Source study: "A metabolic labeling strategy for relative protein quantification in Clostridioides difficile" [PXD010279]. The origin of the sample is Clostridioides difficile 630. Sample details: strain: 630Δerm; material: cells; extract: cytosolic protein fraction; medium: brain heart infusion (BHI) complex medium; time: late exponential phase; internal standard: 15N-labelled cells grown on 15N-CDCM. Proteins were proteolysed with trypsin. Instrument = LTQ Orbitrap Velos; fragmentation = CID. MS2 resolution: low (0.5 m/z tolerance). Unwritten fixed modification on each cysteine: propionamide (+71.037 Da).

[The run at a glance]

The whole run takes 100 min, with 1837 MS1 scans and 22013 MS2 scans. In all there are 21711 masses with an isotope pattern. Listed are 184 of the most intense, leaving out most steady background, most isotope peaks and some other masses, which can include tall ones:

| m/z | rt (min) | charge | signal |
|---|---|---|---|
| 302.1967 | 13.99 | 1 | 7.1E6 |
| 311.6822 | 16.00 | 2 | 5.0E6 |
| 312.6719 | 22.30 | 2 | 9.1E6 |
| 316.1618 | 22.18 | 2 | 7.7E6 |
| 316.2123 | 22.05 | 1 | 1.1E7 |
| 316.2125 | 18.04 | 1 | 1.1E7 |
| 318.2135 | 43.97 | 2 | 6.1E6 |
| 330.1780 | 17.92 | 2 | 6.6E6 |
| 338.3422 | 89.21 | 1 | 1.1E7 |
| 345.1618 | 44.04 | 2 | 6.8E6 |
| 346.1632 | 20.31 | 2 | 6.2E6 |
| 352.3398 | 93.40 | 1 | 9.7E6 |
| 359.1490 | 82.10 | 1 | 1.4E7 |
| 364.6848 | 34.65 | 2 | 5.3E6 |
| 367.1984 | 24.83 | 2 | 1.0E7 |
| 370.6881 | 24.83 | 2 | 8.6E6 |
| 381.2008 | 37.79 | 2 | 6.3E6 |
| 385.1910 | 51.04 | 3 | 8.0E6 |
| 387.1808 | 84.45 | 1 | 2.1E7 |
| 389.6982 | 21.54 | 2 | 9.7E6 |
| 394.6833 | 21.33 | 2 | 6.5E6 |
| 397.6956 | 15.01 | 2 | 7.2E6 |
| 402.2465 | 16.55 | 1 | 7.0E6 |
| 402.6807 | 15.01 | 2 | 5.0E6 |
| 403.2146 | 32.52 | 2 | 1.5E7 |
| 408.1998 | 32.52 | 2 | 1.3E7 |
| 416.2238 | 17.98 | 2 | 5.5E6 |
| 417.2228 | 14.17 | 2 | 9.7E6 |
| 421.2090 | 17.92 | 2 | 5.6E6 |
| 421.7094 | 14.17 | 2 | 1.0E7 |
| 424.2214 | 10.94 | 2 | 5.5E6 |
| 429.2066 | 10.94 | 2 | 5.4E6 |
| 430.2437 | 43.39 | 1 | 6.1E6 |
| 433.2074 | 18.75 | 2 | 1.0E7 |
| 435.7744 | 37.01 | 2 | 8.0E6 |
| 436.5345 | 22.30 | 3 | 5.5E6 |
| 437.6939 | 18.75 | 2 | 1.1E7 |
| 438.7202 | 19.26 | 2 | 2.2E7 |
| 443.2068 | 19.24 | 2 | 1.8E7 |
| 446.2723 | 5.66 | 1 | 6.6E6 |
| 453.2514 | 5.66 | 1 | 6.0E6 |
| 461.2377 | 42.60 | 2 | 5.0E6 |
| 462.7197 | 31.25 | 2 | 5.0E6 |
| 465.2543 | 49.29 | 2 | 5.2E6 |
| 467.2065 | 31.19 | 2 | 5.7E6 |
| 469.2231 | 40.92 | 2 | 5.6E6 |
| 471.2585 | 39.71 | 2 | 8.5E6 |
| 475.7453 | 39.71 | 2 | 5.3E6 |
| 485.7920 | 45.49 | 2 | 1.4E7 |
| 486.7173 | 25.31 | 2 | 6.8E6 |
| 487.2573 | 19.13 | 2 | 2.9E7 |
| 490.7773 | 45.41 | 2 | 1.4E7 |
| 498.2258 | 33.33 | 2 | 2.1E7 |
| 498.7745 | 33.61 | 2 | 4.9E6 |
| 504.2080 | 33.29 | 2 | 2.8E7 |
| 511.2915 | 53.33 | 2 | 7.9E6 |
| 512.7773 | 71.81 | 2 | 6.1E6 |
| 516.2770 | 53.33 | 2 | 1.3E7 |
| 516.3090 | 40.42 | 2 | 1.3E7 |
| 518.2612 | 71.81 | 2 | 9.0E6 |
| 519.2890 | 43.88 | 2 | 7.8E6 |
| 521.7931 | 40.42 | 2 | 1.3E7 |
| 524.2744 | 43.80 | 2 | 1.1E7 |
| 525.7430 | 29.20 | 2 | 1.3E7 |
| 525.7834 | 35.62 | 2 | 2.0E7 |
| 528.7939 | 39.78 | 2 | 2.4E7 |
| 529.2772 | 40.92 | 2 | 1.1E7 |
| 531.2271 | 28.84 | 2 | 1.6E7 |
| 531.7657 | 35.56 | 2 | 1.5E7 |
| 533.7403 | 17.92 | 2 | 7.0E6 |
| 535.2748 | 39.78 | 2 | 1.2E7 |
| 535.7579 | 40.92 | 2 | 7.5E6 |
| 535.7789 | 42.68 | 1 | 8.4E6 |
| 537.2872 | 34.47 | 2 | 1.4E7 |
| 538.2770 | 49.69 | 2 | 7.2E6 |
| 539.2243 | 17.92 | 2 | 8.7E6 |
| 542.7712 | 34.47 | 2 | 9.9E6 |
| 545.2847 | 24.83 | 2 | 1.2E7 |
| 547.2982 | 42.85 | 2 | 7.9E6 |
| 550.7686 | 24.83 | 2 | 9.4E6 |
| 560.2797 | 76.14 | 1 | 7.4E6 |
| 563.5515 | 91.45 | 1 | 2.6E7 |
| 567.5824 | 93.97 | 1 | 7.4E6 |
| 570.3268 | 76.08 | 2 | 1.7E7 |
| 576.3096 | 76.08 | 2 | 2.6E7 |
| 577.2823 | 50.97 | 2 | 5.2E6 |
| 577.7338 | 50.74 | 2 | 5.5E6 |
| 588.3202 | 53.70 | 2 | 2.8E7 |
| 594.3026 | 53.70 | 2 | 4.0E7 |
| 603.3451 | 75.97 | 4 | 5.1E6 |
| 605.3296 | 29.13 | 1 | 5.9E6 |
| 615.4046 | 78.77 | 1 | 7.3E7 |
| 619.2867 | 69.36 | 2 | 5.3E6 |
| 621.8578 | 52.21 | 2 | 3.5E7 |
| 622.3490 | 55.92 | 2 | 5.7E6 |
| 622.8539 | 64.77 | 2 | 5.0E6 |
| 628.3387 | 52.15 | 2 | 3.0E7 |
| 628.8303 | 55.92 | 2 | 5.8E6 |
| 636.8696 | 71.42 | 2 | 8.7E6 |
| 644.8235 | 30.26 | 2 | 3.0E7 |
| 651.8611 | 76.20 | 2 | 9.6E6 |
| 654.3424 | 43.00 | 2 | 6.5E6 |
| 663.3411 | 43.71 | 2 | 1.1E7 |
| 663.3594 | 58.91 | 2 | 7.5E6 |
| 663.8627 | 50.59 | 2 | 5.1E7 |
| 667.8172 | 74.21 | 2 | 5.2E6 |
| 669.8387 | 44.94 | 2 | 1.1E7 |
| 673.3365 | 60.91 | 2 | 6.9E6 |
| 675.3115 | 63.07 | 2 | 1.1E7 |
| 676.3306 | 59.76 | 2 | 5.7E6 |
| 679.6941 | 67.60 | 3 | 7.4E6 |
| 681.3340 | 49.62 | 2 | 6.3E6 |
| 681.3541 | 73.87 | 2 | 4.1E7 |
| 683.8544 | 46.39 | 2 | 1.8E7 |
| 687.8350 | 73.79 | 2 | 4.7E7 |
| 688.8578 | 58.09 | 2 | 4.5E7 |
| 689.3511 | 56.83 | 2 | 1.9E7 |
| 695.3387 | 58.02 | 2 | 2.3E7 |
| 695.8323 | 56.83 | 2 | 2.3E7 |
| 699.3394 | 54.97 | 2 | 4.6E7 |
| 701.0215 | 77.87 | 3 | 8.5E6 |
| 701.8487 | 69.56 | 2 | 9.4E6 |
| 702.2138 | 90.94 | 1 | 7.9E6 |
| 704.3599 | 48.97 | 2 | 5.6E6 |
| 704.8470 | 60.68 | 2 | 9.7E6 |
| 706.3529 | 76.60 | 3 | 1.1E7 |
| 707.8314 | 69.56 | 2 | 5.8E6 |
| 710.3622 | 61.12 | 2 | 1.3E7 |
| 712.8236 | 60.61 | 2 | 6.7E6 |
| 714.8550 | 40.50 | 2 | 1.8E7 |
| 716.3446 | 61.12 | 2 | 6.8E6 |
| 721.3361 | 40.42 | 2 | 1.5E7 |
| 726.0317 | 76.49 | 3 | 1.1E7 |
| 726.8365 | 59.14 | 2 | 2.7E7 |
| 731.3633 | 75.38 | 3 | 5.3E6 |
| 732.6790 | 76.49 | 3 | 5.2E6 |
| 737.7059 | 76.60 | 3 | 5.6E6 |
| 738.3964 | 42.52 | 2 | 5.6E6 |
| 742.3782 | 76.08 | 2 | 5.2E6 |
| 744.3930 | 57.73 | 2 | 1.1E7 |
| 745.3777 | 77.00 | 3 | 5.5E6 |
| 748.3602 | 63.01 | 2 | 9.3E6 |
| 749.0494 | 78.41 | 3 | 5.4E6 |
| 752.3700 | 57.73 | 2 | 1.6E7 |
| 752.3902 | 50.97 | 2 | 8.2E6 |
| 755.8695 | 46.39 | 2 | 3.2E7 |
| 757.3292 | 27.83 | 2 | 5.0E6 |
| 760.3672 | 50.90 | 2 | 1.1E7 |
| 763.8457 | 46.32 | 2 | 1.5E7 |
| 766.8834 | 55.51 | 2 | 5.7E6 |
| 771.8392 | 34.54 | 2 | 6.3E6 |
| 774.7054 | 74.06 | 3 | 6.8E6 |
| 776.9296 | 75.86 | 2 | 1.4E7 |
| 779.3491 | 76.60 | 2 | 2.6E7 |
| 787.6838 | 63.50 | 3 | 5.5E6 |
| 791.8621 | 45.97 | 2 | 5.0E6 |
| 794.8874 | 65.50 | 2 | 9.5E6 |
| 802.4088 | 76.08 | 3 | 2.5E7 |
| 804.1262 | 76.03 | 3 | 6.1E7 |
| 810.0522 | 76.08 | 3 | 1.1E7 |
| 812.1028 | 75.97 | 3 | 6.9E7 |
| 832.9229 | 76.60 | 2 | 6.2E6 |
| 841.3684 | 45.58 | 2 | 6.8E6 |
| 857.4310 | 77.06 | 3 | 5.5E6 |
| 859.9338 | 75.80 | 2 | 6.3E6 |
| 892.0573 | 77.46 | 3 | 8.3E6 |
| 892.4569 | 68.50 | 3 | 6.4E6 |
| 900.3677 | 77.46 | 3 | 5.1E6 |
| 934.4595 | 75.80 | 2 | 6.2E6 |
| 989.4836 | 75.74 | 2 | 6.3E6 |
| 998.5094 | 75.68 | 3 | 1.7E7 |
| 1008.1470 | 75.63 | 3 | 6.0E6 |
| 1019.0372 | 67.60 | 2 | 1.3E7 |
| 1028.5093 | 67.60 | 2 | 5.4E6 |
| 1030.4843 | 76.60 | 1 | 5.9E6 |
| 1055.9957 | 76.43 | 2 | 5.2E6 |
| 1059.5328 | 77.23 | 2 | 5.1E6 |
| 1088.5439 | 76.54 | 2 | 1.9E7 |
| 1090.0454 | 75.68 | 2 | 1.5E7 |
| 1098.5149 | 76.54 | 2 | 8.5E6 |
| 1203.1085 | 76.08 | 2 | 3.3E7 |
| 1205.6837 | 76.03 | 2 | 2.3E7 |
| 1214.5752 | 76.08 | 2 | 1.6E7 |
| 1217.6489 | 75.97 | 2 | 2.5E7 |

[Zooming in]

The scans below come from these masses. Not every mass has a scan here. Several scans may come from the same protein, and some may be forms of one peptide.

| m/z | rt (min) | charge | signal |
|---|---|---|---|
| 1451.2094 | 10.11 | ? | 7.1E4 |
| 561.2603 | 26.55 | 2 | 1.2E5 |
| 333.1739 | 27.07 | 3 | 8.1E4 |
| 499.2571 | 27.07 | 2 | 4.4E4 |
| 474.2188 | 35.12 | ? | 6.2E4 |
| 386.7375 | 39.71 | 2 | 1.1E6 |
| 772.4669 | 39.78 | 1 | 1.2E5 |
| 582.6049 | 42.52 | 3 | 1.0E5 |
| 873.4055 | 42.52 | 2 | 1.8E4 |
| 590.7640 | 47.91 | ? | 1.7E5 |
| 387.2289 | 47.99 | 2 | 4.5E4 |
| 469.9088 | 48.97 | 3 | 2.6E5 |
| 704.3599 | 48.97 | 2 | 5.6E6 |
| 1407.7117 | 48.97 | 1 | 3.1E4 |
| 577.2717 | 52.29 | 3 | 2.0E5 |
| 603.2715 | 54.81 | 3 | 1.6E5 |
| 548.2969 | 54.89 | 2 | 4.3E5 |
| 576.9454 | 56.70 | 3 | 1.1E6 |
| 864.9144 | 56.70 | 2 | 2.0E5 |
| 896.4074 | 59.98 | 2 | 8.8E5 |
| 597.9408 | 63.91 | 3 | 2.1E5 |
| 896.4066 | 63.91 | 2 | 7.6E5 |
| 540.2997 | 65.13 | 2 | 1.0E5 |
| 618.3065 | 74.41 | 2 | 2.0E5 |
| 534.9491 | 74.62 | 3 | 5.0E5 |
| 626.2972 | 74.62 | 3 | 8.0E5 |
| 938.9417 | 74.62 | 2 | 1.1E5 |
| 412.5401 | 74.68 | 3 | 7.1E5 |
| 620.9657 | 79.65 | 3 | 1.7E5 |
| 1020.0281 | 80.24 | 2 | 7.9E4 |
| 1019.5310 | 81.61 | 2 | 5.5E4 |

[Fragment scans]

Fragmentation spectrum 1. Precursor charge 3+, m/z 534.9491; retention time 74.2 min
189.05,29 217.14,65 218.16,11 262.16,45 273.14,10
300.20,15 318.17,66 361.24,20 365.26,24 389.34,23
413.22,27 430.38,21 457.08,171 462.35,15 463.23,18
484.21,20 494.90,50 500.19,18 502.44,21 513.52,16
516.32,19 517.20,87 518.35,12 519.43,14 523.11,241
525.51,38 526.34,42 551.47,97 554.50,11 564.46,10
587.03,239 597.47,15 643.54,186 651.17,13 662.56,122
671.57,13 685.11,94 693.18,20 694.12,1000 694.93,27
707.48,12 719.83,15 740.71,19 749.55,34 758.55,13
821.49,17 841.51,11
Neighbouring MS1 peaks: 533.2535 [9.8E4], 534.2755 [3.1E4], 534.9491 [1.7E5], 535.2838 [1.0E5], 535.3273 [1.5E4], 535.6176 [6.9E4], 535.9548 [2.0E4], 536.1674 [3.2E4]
Candidates:
1) SETLALEINRVDDK: 99%
From: Isoleucine--tRNA ligase (ileS, Q182V2)
Identified fragments:
262.16: y2
430.38: y7++
494.90: y8++
551.47: y9++
587.03: y10++
643.54: y11++
694.12: y12++
217.14: b2
318.17: b3
502.44: b5
685.11: y12-H2O++
457.08: y12-H2O+++
749.55: y13-H2O++
413.22: b4-H2O
484.21: b5-H2O
662.56: b12-H2O++

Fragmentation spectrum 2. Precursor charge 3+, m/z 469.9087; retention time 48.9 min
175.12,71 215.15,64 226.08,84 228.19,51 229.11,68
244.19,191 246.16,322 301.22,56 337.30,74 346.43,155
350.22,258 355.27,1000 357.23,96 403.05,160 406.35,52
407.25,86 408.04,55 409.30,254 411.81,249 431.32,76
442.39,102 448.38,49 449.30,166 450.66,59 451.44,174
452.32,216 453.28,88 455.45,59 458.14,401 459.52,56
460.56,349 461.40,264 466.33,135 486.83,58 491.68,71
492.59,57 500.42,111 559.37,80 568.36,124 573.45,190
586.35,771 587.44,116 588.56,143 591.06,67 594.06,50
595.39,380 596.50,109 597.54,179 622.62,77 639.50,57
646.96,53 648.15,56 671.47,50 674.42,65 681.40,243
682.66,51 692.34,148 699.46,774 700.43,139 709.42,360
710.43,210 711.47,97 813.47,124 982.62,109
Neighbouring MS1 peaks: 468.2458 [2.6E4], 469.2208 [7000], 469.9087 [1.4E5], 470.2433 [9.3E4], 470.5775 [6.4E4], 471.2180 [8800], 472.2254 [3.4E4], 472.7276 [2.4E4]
Candidates:
1) LTEELINEGYAR: 99%
From: Isoleucine--tRNA ligase (ileS, Q182V2)
Identified fragments:
175.12: y1
246.16: y2
409.30: y3
466.33: y4
595.39: y5
709.42: y6
355.27: y6++
411.81: y7++
597.54: y10++
648.15: y11++
215.15: b2
586.35: b5
699.46: b6
350.22: b6++
813.47: b7
407.25: b7++
500.42: b9++
228.19: y2-H2O
229.11: y2-NH3
448.38: y4-H2O
449.30: y4-NH3
692.34: y6-NH3
568.36: b5-H2O
681.40: b6-H2O
587.44: b5 iso1
596.50: y5 iso1
700.43: b6 iso1
710.43: y6 iso1

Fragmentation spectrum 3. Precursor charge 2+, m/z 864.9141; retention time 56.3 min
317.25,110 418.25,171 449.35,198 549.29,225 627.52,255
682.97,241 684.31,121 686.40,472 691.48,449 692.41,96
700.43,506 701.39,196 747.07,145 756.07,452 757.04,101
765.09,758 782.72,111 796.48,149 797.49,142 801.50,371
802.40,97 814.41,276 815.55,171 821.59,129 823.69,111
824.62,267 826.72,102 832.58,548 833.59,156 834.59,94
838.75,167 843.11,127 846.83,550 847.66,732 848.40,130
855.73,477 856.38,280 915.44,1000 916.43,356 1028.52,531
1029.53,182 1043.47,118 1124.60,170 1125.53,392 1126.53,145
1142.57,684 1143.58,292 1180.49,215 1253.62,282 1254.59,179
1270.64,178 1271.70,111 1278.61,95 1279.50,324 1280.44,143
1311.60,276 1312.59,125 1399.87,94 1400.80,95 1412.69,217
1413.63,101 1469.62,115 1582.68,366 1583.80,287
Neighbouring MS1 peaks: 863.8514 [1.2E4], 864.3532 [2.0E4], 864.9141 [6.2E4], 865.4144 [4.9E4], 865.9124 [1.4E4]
Candidates:
1) SLEEQNLNDHMTGIK: 99%
From: Isoleucine--tRNA ligase (ileS, Q182V2)
Identified fragments:
317.25: y3
418.25: y4
549.29: y5
686.40: y6
801.50: y7
915.44: y8
1028.52: y9
1142.57: y10
1270.64: y11
700.43: y12++
765.09: y13++
821.59: y14++
814.41: b7
1043.47: b9
1180.49: b10
1311.60: b11
1412.69: b12
1469.62: b13
1582.68: b14
449.35: y8-H2O++
1124.60: y10-H2O
1125.53: y10-NH3
1253.62: y11-NH3
684.31: b6-NH3
796.48: b7-H2O
855.73: parent-H2O++
802.40: y7 iso1
815.55: b7 iso1
916.43: y8 iso1
1029.53: y9 iso1
1126.53: y10-NH3 iso1
1143.58: y10 iso1
1254.59: y11-NH3 iso1
1271.70: y11 iso1
1312.59: b11 iso1
1413.63: b12 iso1
1583.80: b14 iso1

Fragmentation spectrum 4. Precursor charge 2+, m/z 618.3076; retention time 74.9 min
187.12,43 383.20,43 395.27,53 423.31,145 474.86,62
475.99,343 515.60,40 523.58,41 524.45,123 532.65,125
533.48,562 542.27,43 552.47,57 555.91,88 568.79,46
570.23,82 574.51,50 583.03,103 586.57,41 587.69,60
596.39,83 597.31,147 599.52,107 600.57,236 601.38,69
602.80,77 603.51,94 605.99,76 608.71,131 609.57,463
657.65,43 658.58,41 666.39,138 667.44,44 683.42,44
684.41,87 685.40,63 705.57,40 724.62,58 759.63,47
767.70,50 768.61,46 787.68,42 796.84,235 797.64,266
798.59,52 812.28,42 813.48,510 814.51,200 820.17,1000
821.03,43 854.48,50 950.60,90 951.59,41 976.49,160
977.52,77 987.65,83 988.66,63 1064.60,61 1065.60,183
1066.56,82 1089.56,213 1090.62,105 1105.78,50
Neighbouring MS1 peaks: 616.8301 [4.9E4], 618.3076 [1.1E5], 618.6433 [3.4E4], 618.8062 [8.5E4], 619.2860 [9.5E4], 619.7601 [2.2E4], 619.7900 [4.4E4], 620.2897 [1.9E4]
Candidates:
1) AVDHFNEYIK: 99%
From: Isoleucine--tRNA ligase (ileS, Q182V2)
Identified fragments:
552.47: y4
666.39: y5
813.48: y6
950.60: y7
475.99: y7++
1065.60: y8
533.48: y8++
583.03: y9++
570.23: b5
684.41: b6
976.49: b8
1089.56: b9
524.45: y8-H2O++
395.27: a4
423.31: b4 or y3
609.57: parent-H2O++
814.51: y6 iso1
951.59: y7 iso1
977.52: b8 iso1
1066.56: y8 iso1
1090.62: b9 iso1

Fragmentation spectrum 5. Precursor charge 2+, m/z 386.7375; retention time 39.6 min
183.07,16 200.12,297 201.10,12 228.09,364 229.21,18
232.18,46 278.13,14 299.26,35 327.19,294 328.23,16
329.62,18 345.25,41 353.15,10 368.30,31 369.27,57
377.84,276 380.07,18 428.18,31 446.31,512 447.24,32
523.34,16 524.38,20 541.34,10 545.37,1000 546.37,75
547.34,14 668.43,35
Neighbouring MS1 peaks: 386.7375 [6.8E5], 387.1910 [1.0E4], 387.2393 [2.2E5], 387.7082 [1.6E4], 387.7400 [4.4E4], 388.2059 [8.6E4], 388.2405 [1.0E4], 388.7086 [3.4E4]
Candidates:
1) NLVTLGR: 99%
From: Isoleucine--tRNA ligase (ileS, Q182V2)
Identified fragments:
232.18: y2
345.25: y3
446.31: y4
545.37: y5
228.09: b2
327.19: b3
428.18: b4
541.34: b5
200.12: a2
299.26: a3
377.84: parent-H2O++
447.24: y4 iso1
546.37: y5 iso1

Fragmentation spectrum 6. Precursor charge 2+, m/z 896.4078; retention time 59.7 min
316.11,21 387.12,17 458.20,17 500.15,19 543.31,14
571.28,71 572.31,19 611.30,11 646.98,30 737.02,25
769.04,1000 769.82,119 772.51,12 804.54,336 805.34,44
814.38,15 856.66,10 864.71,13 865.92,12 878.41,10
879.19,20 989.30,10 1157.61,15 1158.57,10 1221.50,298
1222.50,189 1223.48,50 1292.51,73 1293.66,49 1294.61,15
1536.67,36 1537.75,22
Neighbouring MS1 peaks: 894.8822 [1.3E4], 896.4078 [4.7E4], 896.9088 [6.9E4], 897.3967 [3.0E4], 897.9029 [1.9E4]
Candidates:
1) AIAPFAPYM(ox)SEEMYR: 75%
2) AIAPFAPYMSEEM(ox)YR: 15%
The fragments leave the site open.
From: Isoleucine--tRNA ligase (ileS, Q182V2)
Identified fragments for the leading candidate:
814.38: y6
1221.50: y9
1292.51: y10
646.98: y10++
1536.67: y12
769.04: y12++
804.54: y13++
571.28: b6
572.31: b6 iso1
1222.50: y9 iso1
1293.66: y10 iso1
1537.75: y12 iso1

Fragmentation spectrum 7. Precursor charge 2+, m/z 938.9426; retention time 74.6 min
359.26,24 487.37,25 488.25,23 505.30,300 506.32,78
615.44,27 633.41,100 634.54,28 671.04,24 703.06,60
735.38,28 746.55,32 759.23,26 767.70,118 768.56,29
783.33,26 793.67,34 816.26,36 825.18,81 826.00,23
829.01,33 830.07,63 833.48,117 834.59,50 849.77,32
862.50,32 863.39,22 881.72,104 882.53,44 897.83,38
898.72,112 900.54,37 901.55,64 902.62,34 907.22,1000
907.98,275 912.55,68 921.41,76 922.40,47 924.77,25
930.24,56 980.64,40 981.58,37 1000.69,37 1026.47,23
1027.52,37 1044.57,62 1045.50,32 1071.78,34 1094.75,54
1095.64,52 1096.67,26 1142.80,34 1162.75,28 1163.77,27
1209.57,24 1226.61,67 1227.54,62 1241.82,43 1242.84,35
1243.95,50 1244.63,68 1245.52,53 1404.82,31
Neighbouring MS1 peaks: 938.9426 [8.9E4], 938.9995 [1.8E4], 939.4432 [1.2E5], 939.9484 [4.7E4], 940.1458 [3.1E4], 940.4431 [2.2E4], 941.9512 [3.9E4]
Candidates:
1) DLDEYM(ox)NFSLKPNFK: 99%
From: Isoleucine--tRNA ligase (ileS, Q182V2)
Identified fragments:
505.30: y4
633.41: y5
746.55: y6
833.48: y7
980.64: y8
1094.75: y9
1241.82: y10
1404.82: y11
767.70: y12++
825.18: y13++
881.72: y14++
783.33: b6
1044.57: b8
1244.63: b10
487.37: y4-H2O
615.44: y5-H2O
1026.47: b8-H2O
1027.52: b8-NH3
1226.61: b10-H2O
506.32: y4 iso1
634.54: y5 iso1
834.59: y7 iso1
1045.50: b8 iso1
1242.84: y10 iso1
1245.52: b10 iso1

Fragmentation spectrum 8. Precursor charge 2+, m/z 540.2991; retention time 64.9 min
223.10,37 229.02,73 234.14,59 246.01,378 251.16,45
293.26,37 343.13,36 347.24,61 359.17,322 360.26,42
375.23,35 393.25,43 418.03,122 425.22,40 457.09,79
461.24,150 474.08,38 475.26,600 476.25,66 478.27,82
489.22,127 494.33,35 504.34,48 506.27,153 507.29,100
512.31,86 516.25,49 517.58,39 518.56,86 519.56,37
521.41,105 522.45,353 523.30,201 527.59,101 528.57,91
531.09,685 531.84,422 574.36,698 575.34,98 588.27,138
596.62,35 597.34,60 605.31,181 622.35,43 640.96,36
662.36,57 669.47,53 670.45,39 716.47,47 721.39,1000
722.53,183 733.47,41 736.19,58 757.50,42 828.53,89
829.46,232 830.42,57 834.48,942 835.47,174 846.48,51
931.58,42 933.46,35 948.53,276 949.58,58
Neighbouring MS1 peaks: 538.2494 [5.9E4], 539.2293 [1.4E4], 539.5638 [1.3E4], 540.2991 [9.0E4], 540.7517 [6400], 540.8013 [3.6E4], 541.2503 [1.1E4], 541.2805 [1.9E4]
Candidates:
1) MNLFVGALSK: 99%
From: Isoleucine--tRNA ligase (ileS, Q182V2)
Identified fragments:
234.14: y2
347.24: y3
475.26: y5
574.36: y6
721.39: y7
834.48: y8
418.03: y8++
948.53: y9
246.01: b2
359.17: b3
506.27: b4
605.31: b5
662.36: b6
733.47: b7
846.48: b8
933.46: b9
931.58: y9-NH3
229.02: b2-NH3
489.22: b4-NH3
588.27: b5-NH3
829.46: b8-NH3
478.27: a4
531.09: parent-H2O++
360.26: b3 iso1
476.25: y5 iso1
575.34: y6 iso1
722.53: y7 iso1
830.42: b8-NH3 iso1
835.47: y8 iso1
949.58: y9 iso1

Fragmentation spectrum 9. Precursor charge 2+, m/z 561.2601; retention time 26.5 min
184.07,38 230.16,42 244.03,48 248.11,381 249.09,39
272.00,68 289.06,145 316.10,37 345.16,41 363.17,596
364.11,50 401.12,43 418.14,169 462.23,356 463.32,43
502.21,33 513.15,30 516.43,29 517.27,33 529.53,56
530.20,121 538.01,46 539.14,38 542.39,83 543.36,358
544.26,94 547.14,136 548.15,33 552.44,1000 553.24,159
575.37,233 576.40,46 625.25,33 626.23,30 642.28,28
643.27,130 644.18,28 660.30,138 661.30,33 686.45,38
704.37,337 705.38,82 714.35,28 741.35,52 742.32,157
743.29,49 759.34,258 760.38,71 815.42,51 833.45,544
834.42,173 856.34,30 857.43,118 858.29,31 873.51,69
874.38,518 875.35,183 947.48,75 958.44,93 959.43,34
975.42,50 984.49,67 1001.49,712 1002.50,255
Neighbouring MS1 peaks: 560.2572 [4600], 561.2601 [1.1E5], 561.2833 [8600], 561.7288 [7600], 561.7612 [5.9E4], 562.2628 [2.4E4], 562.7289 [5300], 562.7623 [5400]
Candidates:
1) CNEELVDTK: 99%
From: Isoleucine--tRNA ligase (ileS, Q182V2)
Identified fragments:
248.11: y2
363.17: y3
462.23: y4
575.37: y5
704.37: y6
833.45: y7
947.48: y8
289.06: b2
418.14: b3
547.14: b4
660.30: b5
759.34: b6
874.38: b7
975.42: b8
230.16: y2-H2O
345.16: y3-H2O
686.45: y6-H2O
815.42: y7-H2O
272.00: b2-NH3
401.12: b3-NH3
530.20: b4-NH3
642.28: b5-H2O
643.27: b5-NH3
741.35: b6-H2O
742.32: b6-NH3
856.34: b7-H2O
958.44: b8-NH3
552.44: parent-H2O++
364.11: y3 iso1
463.32: y4 iso1
548.15: b4 iso1
576.40: y5 iso1
644.18: b5-NH3 iso1
661.30: b5 iso1
705.38: y6 iso1
743.29: b6-NH3 iso1
760.38: b6 iso1
834.42: y7 iso1
875.35: b7 iso1
959.43: b8-NH3 iso1

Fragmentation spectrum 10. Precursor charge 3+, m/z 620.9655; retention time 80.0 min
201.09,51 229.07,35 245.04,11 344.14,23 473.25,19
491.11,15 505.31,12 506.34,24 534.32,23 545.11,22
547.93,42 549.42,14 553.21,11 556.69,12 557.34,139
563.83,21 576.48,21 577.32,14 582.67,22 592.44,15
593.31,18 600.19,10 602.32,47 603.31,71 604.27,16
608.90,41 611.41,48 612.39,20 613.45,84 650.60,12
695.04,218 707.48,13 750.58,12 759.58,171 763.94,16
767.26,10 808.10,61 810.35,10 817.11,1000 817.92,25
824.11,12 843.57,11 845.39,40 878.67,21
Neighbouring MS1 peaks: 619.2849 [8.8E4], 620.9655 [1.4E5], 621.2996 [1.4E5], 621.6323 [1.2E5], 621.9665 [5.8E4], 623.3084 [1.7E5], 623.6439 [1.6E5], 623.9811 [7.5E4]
Candidates:
1) DLDEYMNFSLKPNFK: 99%
From: Isoleucine--tRNA ligase (ileS, Q182V2)
Identified fragments:
547.93: y9++
613.45: y10++
695.04: y11++
759.58: y12++
817.11: y13++
545.11: y13+++
229.07: b2
344.14: b3
201.09: a2

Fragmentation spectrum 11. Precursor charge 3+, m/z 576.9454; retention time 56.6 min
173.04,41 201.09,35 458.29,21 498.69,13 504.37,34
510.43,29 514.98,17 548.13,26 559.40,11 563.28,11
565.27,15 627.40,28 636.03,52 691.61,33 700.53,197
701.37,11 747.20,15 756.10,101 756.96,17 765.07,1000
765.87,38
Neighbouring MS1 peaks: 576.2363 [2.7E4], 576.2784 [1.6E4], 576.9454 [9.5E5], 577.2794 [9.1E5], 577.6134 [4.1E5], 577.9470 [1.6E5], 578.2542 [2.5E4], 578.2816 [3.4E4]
Candidates:
1) SLEEQNLNDHMTGIK: 90%
From: Isoleucine--tRNA ligase (ileS, Q182V2)
Identified fragments:
458.29: y8++
636.03: y11++
700.53: y12++
765.07: y13++
510.43: y13+++
548.13: y14+++
201.09: b2
756.10: y13-H2O++
173.04: a2

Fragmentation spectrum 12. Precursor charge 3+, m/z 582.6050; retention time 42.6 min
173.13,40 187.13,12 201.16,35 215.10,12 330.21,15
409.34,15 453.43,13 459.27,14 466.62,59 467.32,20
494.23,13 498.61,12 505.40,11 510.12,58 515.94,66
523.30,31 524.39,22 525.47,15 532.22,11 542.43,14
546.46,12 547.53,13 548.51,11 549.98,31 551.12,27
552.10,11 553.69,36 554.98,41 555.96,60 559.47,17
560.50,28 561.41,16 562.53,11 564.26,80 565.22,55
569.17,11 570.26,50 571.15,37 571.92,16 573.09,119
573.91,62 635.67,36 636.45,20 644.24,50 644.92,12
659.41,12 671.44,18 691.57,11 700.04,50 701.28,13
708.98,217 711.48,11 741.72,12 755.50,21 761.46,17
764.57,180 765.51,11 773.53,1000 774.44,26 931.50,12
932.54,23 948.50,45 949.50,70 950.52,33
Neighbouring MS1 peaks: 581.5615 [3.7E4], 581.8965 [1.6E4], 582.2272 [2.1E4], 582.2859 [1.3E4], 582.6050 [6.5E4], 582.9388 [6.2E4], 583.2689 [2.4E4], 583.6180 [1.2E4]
Against scan 11, the neutral mass is about 16.98 Da heavier. Shared peaks include scan 11's b2. Moved by the same mass, divided by the ion's charge: scan 11's y8++ to 466.62, y11++ to 644.24, y12++ to 708.98, y13++ to 773.53.
Candidates:
1) SLEEQNLN(deam)DHM(ox)TGIK: 95%
From: Isoleucine--tRNA ligase (ileS, Q182V2)
Identified fragments:
932.54: y8
466.62: y8++
644.24: y11++
708.98: y12++
773.53: y13++
201.16: b2
764.57: y13-H2O++
570.26: b5-NH3
173.13: a2

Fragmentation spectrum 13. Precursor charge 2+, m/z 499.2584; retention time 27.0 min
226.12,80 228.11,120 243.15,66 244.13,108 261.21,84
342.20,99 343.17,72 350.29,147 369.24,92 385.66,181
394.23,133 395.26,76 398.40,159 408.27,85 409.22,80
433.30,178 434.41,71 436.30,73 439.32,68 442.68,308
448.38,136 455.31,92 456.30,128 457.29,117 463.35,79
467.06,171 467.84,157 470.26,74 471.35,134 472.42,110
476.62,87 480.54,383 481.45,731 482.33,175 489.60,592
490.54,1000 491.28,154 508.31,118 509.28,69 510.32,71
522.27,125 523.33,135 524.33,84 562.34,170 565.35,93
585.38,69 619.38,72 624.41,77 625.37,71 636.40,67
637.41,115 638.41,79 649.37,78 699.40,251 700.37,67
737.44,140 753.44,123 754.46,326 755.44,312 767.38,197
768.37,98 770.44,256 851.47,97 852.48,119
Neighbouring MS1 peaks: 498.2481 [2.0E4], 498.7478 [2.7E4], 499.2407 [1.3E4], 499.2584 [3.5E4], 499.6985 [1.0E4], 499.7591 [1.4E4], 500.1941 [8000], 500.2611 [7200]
Candidates:
1) LNAHETANK: 99%
From: Isoleucine--tRNA ligase (ileS, Q182V2)
Identified fragments:
261.21: y2
433.30: y4
562.34: y5
699.40: y6
350.29: y6++
770.44: y7
442.68: y8++
228.11: b2
436.30: b4
565.35: b5
737.44: b7
851.47: b8
243.15: y2-H2O
753.44: y7-NH3
649.37: b6-NH3
408.27: a4
490.54: parent-H2O++
434.41: y4 iso1
700.37: y6 iso1

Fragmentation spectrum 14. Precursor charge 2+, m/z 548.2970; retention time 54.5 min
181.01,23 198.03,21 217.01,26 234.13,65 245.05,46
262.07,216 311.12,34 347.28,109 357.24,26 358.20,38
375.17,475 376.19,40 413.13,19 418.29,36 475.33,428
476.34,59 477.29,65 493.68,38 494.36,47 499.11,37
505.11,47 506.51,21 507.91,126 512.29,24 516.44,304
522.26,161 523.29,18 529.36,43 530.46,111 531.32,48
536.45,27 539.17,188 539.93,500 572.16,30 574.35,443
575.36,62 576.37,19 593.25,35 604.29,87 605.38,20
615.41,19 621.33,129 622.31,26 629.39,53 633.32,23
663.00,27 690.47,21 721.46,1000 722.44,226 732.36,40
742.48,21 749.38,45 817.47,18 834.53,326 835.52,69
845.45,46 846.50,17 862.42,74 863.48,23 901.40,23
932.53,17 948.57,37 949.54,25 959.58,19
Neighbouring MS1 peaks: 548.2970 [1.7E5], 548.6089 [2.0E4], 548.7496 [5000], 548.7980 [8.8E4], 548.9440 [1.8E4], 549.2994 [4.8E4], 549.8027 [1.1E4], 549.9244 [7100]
Relative to scan 8, this peptide measures about 16.00 Da heavier. Shared peaks include scan 8's y3, y5, y6, y7, y8 and y9. Shifted by that mass: scan 8's b2 to 262.07, b3 to 375.17, b4 to 522.26, b5 to 621.33, b7 to 749.38.
Candidates:
1) M(ox)NLFVGALSK: 99%
From: Isoleucine--tRNA ligase (ileS, Q182V2)
Identified fragments:
347.28: y3
418.29: y4
475.33: y5
574.35: y6
721.46: y7
834.53: y8
948.57: y9
262.07: b2
375.17: b3
522.26: b4
621.33: b5
749.38: b7
862.42: b8
949.54: b9
817.47: y8-NH3
245.05: b2-NH3
357.24: b3-H2O
358.20: b3-NH3
604.29: b5-NH3
732.36: b7-NH3
845.45: b8-NH3
539.17: parent-H2O++
376.19: b3 iso1
476.34: y5 iso1
523.29: b4 iso1
575.36: y6 iso1
605.38: b5-NH3 iso1
622.31: b5 iso1
722.44: y7 iso1
835.52: y8 iso1
846.50: b8-NH3 iso1
863.48: b8 iso1

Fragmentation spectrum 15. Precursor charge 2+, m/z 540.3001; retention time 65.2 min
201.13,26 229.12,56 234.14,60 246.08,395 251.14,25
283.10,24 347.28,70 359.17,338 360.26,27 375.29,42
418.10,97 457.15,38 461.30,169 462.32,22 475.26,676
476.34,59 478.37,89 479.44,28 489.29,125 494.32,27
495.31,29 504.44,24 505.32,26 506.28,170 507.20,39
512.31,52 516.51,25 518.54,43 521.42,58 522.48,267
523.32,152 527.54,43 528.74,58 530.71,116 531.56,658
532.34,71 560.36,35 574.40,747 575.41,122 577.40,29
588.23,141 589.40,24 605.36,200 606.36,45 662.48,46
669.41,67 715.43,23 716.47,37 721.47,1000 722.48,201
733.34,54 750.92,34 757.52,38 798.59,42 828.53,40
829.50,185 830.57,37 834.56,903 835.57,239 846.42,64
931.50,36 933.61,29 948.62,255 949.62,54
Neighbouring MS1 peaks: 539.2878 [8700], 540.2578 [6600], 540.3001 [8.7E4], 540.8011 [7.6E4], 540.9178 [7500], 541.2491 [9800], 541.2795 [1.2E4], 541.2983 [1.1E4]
Same precursor as scan 8 and at about the same time. Recurring here: that scan's b9, y2, y3, y5, y6, y7, y8 and y9.
Candidates:
1) MNLFVGALSK: 99%
From: Isoleucine--tRNA ligase (ileS, Q182V2)
Identified fragments:
234.14: y2
347.28: y3
475.26: y5
574.40: y6
721.47: y7
834.56: y8
948.62: y9
246.08: b2
359.17: b3
506.28: b4
605.36: b5
662.48: b6
733.34: b7
846.42: b8
933.61: b9
229.12: b2-NH3
489.29: b4-NH3
588.23: b5-NH3
715.43: b7-H2O
716.47: b7-NH3
828.53: b8-H2O
829.50: b8-NH3
478.37: a4
577.40: a5
531.56: parent-H2O++
360.26: b3 iso1
476.34: y5 iso1
507.20: b4 iso1
575.41: y6 iso1
589.40: b5-NH3 iso1
606.36: b5 iso1
722.48: y7 iso1
830.57: b8-NH3 iso1
835.57: y8 iso1
949.62: y9 iso1

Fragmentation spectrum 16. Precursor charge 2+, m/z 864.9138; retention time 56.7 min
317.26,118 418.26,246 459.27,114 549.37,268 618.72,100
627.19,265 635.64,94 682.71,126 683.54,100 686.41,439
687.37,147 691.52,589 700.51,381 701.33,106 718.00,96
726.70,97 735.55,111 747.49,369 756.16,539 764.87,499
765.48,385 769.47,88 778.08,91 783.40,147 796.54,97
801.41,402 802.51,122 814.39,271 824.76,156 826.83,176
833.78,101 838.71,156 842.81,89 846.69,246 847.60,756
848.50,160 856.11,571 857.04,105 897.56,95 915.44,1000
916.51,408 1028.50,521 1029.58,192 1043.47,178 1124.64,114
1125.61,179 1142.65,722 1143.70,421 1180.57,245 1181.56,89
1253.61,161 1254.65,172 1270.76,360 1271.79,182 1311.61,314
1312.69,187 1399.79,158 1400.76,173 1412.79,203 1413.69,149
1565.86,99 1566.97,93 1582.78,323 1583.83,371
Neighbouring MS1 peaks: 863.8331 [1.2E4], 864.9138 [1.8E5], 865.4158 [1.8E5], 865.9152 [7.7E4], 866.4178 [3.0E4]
Same precursor as scan 3 and at about the same time. Shared peaks include that scan's y6, y7, y8, y9, y10, y11, y12++ and y13++.
Candidates:
1) SLEEQNLNDHMTGIK: 99%
From: Isoleucine--tRNA ligase (ileS, Q182V2)
Identified fragments:
317.26: y3
418.26: y4
549.37: y5
686.41: y6
801.41: y7
915.44: y8
1028.50: y9
1142.65: y10
1270.76: y11
1399.79: y12
700.51: y12++
764.87: y13++
459.27: b4
701.33: b6
814.39: b7
1043.47: b9
1180.57: b10
1311.61: b11
1412.79: b12
735.55: b13++
1582.78: b14
783.40: y7-H2O
1125.61: y10-NH3
1253.61: y11-NH3
856.11: parent-H2O++
687.37: y6 iso1
802.51: y7 iso1
916.51: y8 iso1
1029.58: y9 iso1
1143.70: y10 iso1
1181.56: b10 iso1
1271.79: y11 iso1
1312.69: b11 iso1
1400.76: y12 iso1
1413.69: b12 iso1
1583.83: b14 iso1

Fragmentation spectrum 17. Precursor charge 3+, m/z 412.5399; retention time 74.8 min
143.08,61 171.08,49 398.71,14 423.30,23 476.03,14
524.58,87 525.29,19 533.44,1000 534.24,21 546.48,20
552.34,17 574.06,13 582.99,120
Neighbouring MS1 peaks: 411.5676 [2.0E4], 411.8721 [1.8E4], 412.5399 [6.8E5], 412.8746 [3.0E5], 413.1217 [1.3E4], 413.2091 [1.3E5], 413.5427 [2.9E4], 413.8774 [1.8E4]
Candidates:
1) AVDHFNEYIK: 99%
From: Isoleucine--tRNA ligase (ileS, Q182V2)
Identified fragments:
533.44: y8++
582.99: y9++
171.08: b2
524.58: y8-H2O++
143.08: a2

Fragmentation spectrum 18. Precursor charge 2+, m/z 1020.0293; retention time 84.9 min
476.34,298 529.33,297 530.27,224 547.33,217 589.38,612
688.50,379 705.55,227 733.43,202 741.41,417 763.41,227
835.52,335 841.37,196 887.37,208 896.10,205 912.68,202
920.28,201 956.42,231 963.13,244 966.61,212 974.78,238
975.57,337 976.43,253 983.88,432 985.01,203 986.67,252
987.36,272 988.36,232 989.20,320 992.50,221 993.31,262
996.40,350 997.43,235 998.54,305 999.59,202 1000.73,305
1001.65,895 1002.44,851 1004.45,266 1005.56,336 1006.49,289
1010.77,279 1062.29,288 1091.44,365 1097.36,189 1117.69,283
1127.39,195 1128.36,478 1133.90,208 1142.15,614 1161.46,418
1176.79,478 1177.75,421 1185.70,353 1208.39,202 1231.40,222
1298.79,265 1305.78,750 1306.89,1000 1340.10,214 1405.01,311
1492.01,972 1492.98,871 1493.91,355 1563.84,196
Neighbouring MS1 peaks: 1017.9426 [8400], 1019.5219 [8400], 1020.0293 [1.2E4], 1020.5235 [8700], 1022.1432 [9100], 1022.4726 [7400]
Candidates:
1) EGFNVSVENNLFVILDTK picked at isotope +1: 99%
From: Isoleucine--tRNA ligase (ileS, Q182V2)
Identified fragments:
476.34: y4
589.38: y5
688.50: y6
835.52: y7
1176.79: y10
1305.78: y11
1405.01: y12
1492.01: y13
547.33: b5
733.43: b7
529.33: b5-H2O
1010.77: parent-H2O++
1177.75: y10 iso1
1492.98: y13 iso1

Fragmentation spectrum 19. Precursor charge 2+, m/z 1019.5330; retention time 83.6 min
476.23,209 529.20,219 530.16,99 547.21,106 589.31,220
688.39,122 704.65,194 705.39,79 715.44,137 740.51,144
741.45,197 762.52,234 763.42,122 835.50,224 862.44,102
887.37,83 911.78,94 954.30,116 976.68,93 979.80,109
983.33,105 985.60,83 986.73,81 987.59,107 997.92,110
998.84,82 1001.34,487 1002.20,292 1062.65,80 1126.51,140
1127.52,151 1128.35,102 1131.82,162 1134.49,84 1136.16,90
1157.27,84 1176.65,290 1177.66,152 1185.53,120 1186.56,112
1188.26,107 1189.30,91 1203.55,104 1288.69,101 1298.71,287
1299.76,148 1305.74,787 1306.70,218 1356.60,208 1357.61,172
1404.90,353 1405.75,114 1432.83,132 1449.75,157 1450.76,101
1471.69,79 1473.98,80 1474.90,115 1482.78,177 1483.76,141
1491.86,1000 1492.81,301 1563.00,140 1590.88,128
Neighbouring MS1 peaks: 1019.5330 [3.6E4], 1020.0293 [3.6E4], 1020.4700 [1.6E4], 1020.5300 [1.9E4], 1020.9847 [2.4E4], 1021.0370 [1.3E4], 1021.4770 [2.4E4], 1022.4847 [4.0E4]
Candidates:
1) EGFNVSVENNLFVILDTK: 99%
From: Isoleucine--tRNA ligase (ileS, Q182V2)
Identified fragments:
476.23: y4
589.31: y5
688.39: y6
835.50: y7
1062.65: y9
1176.65: y10
1305.74: y11
1404.90: y12
1491.86: y13
1590.88: y14
547.21: b5
862.44: b8
1203.55: b11
1449.75: b13
1288.69: y11-NH3
529.20: b5-H2O
715.44: b7-H2O
1185.53: b11-H2O
705.39: a7
1177.66: y10 iso1
1306.70: y11 iso1
1405.75: y12 iso1
1450.76: b13 iso1
1492.81: y13 iso1

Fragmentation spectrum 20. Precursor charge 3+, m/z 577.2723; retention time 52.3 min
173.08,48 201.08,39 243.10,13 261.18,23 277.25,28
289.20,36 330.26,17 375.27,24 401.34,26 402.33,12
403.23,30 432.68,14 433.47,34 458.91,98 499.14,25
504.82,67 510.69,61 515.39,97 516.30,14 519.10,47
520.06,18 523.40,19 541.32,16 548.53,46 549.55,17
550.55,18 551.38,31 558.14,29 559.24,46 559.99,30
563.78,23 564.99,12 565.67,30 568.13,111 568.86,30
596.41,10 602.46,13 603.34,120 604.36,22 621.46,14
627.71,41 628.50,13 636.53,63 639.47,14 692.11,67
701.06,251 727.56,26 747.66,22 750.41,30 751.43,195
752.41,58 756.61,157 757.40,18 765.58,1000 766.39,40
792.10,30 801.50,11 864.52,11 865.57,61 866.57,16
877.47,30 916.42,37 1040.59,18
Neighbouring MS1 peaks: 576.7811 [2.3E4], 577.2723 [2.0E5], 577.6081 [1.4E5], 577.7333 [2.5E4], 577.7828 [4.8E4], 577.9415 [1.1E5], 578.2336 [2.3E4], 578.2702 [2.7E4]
Relative to scan 12, the neutral mass is about 16.00 Da lighter. The peaks in common include scan 12's b2. Moved by the same mass, divided by the ion's charge: that scan's y8 to 916.42, y13++ to 765.58.
Candidates:
1) SLEEQNLN(deam)DHMTGIK: 75%
2) SLEEQN(deam)LNDHMTGIK: 15%
The fragments leave the site open.
From: Isoleucine--tRNA ligase (ileS, Q182V2)
Identified fragments for the leading candidate:
916.42: y8
515.39: y9++
765.58: y13++
201.08: b2
173.08: a2
458.91: y8++ or b4
701.06: b6 or y12++
756.61: y13-H2O++ or y13-NH3++

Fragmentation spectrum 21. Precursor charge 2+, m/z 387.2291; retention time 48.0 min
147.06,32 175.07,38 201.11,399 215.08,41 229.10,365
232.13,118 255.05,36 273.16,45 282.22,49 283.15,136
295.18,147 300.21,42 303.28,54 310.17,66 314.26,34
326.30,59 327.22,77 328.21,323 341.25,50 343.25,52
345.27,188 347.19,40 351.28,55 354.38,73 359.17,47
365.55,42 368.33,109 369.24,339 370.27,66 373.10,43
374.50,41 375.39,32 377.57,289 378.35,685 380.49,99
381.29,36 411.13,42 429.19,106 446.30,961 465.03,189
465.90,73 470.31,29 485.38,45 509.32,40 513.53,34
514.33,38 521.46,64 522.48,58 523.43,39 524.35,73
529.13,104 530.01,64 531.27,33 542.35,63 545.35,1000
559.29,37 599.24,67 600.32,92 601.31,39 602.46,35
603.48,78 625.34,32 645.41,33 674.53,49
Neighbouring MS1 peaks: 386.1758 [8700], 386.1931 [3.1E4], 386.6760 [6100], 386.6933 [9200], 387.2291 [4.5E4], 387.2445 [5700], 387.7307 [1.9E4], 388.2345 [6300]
Compared with scan 5, the neutral mass is about 0.98 Da heavier. Shared peaks include scan 5's y2, y3, y4 and y5.
Candidates:
1) N(deam)LVTLGR: 99%
From: Isoleucine--tRNA ligase (ileS, Q182V2)
Identified fragments:
175.07: y1
232.13: y2
345.27: y3
446.30: y4
545.35: y5
229.10: b2
328.21: b3
429.19: b4
542.35: b5
599.24: b6
327.22: y3-H2O
310.17: b3-H2O
524.35: b5-H2O
201.11: a2
300.21: a3
378.35: parent-H2O++

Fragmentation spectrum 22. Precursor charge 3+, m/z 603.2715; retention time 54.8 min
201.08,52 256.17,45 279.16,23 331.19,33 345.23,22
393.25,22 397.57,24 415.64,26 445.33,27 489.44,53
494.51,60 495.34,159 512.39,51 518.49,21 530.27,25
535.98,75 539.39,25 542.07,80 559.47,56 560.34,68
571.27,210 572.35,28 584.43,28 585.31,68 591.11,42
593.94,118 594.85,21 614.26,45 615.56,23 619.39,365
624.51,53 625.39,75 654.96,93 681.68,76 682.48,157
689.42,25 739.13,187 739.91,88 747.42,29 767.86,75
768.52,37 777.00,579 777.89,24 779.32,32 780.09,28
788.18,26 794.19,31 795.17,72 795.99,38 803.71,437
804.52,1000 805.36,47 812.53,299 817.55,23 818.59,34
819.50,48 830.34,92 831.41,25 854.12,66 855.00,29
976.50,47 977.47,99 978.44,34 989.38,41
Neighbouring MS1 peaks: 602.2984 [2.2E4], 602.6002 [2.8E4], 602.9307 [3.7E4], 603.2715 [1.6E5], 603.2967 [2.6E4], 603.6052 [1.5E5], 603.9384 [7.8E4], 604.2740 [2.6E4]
Candidates:
1) AIAPFAPYM(ox)SEEM(ox)YR: 99%
From: Isoleucine--tRNA ligase (ileS, Q182V2)
Identified fragments:
614.26: y4
830.34: y6
977.47: y7
619.39: y9++
654.96: y10++
777.00: y12++
812.53: y13++
256.17: b3
571.27: b6
572.35: b6 iso1

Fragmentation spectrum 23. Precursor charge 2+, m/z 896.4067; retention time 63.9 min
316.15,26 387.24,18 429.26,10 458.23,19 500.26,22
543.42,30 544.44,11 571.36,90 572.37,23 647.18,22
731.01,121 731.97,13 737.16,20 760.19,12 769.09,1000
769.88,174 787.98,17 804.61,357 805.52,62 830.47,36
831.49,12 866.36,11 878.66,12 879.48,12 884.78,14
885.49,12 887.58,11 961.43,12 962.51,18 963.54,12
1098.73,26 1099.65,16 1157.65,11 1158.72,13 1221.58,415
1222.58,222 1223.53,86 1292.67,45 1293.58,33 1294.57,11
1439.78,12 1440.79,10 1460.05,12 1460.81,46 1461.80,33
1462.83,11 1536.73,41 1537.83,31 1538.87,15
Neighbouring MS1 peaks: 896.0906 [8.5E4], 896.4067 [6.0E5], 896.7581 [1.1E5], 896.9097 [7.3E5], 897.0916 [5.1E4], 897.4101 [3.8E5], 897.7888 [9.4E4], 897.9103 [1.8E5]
Against scan 22, the neutral mass is about 15.99 Da lighter. Shared peaks include scan 22's b6 and y6. Shifted by that mass, divided by the ion's charge: scan 22's y10++ to 647.18, y12++ to 769.09, y13++ to 804.61.
Candidates:
1) AIAPFAPYMSEEM(ox)YR: 95%
From: Isoleucine--tRNA ligase (ileS, Q182V2)
Identified fragments:
830.47: y6
1221.58: y9
1292.67: y10
647.18: y10++
1536.73: y12
769.09: y12++
804.61: y13++
500.26: b5
571.36: b6
962.51: b9
543.42: a6
572.37: b6 iso1
963.54: b9 iso1
1222.58: y9 iso1
1293.58: y10 iso1
1537.83: y12 iso1

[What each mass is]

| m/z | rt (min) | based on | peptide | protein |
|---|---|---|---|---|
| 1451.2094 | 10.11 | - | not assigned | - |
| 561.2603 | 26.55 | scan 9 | CNEELVDTK | ileS |
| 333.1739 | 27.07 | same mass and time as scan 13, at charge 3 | LNAHETANK | ileS |
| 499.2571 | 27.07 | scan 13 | LNAHETANK | ileS |
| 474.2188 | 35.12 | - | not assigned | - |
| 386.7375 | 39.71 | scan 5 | NLVTLGR | ileS |
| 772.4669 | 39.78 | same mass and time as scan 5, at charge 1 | NLVTLGR | ileS |
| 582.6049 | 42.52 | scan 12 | SLEEQNLN(deam)DHM(ox)TGIK | ileS |
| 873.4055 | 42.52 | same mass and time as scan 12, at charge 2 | SLEEQNLN(deam)DHM(ox)TGIK | ileS |
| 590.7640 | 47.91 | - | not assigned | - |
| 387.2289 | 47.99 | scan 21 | N(deam)LVTLGR | ileS |
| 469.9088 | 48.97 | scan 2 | LTEELINEGYAR | ileS |
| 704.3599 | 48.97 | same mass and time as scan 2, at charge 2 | LTEELINEGYAR | ileS |
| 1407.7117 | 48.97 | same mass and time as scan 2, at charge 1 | LTEELINEGYAR | ileS |
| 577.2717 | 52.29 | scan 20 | SLEEQNLN(deam)DHMTGIK (site uncertain) | ileS |
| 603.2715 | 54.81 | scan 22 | AIAPFAPYM(ox)SEEM(ox)YR | ileS |
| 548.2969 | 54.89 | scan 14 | M(ox)NLFVGALSK | ileS |
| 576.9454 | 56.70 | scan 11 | SLEEQNLNDHMTGIK | ileS |
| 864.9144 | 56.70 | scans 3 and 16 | SLEEQNLNDHMTGIK | ileS |
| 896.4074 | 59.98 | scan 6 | AIAPFAPYM(ox)SEEMYR (site uncertain) | ileS |
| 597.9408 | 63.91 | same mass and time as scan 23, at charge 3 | AIAPFAPYMSEEM(ox)YR | ileS |
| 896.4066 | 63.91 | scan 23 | AIAPFAPYMSEEM(ox)YR | ileS |
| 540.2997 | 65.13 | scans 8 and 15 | MNLFVGALSK | ileS |
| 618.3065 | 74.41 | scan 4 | AVDHFNEYIK | ileS |
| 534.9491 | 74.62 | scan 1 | SETLALEINRVDDK | ileS |
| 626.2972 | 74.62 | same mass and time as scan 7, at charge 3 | DLDEYM(ox)NFSLKPNFK | ileS |
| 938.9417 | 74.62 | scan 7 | DLDEYM(ox)NFSLKPNFK | ileS |
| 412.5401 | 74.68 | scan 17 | AVDHFNEYIK | ileS |
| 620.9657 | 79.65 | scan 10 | DLDEYMNFSLKPNFK | ileS |
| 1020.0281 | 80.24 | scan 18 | EGFNVSVENNLFVILDTK picked at isotope +1 | ileS |
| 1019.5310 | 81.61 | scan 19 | EGFNVSVENNLFVILDTK | ileS |

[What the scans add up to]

- Scans 1, 2, 3, 4, 5, 6, 7, 8, 9, 10, 11, 12, 13, 14, 15, 16, 17, 18, 19, 20, 21, 22 and 23: 11 peptides of Isoleucine--tRNA ligase (ileS, Q182V2). These scans cover residues 755-769, 785-793, 803-809, 857-871, 881-899, 930-959 and 993-1031 of its 1035 residues.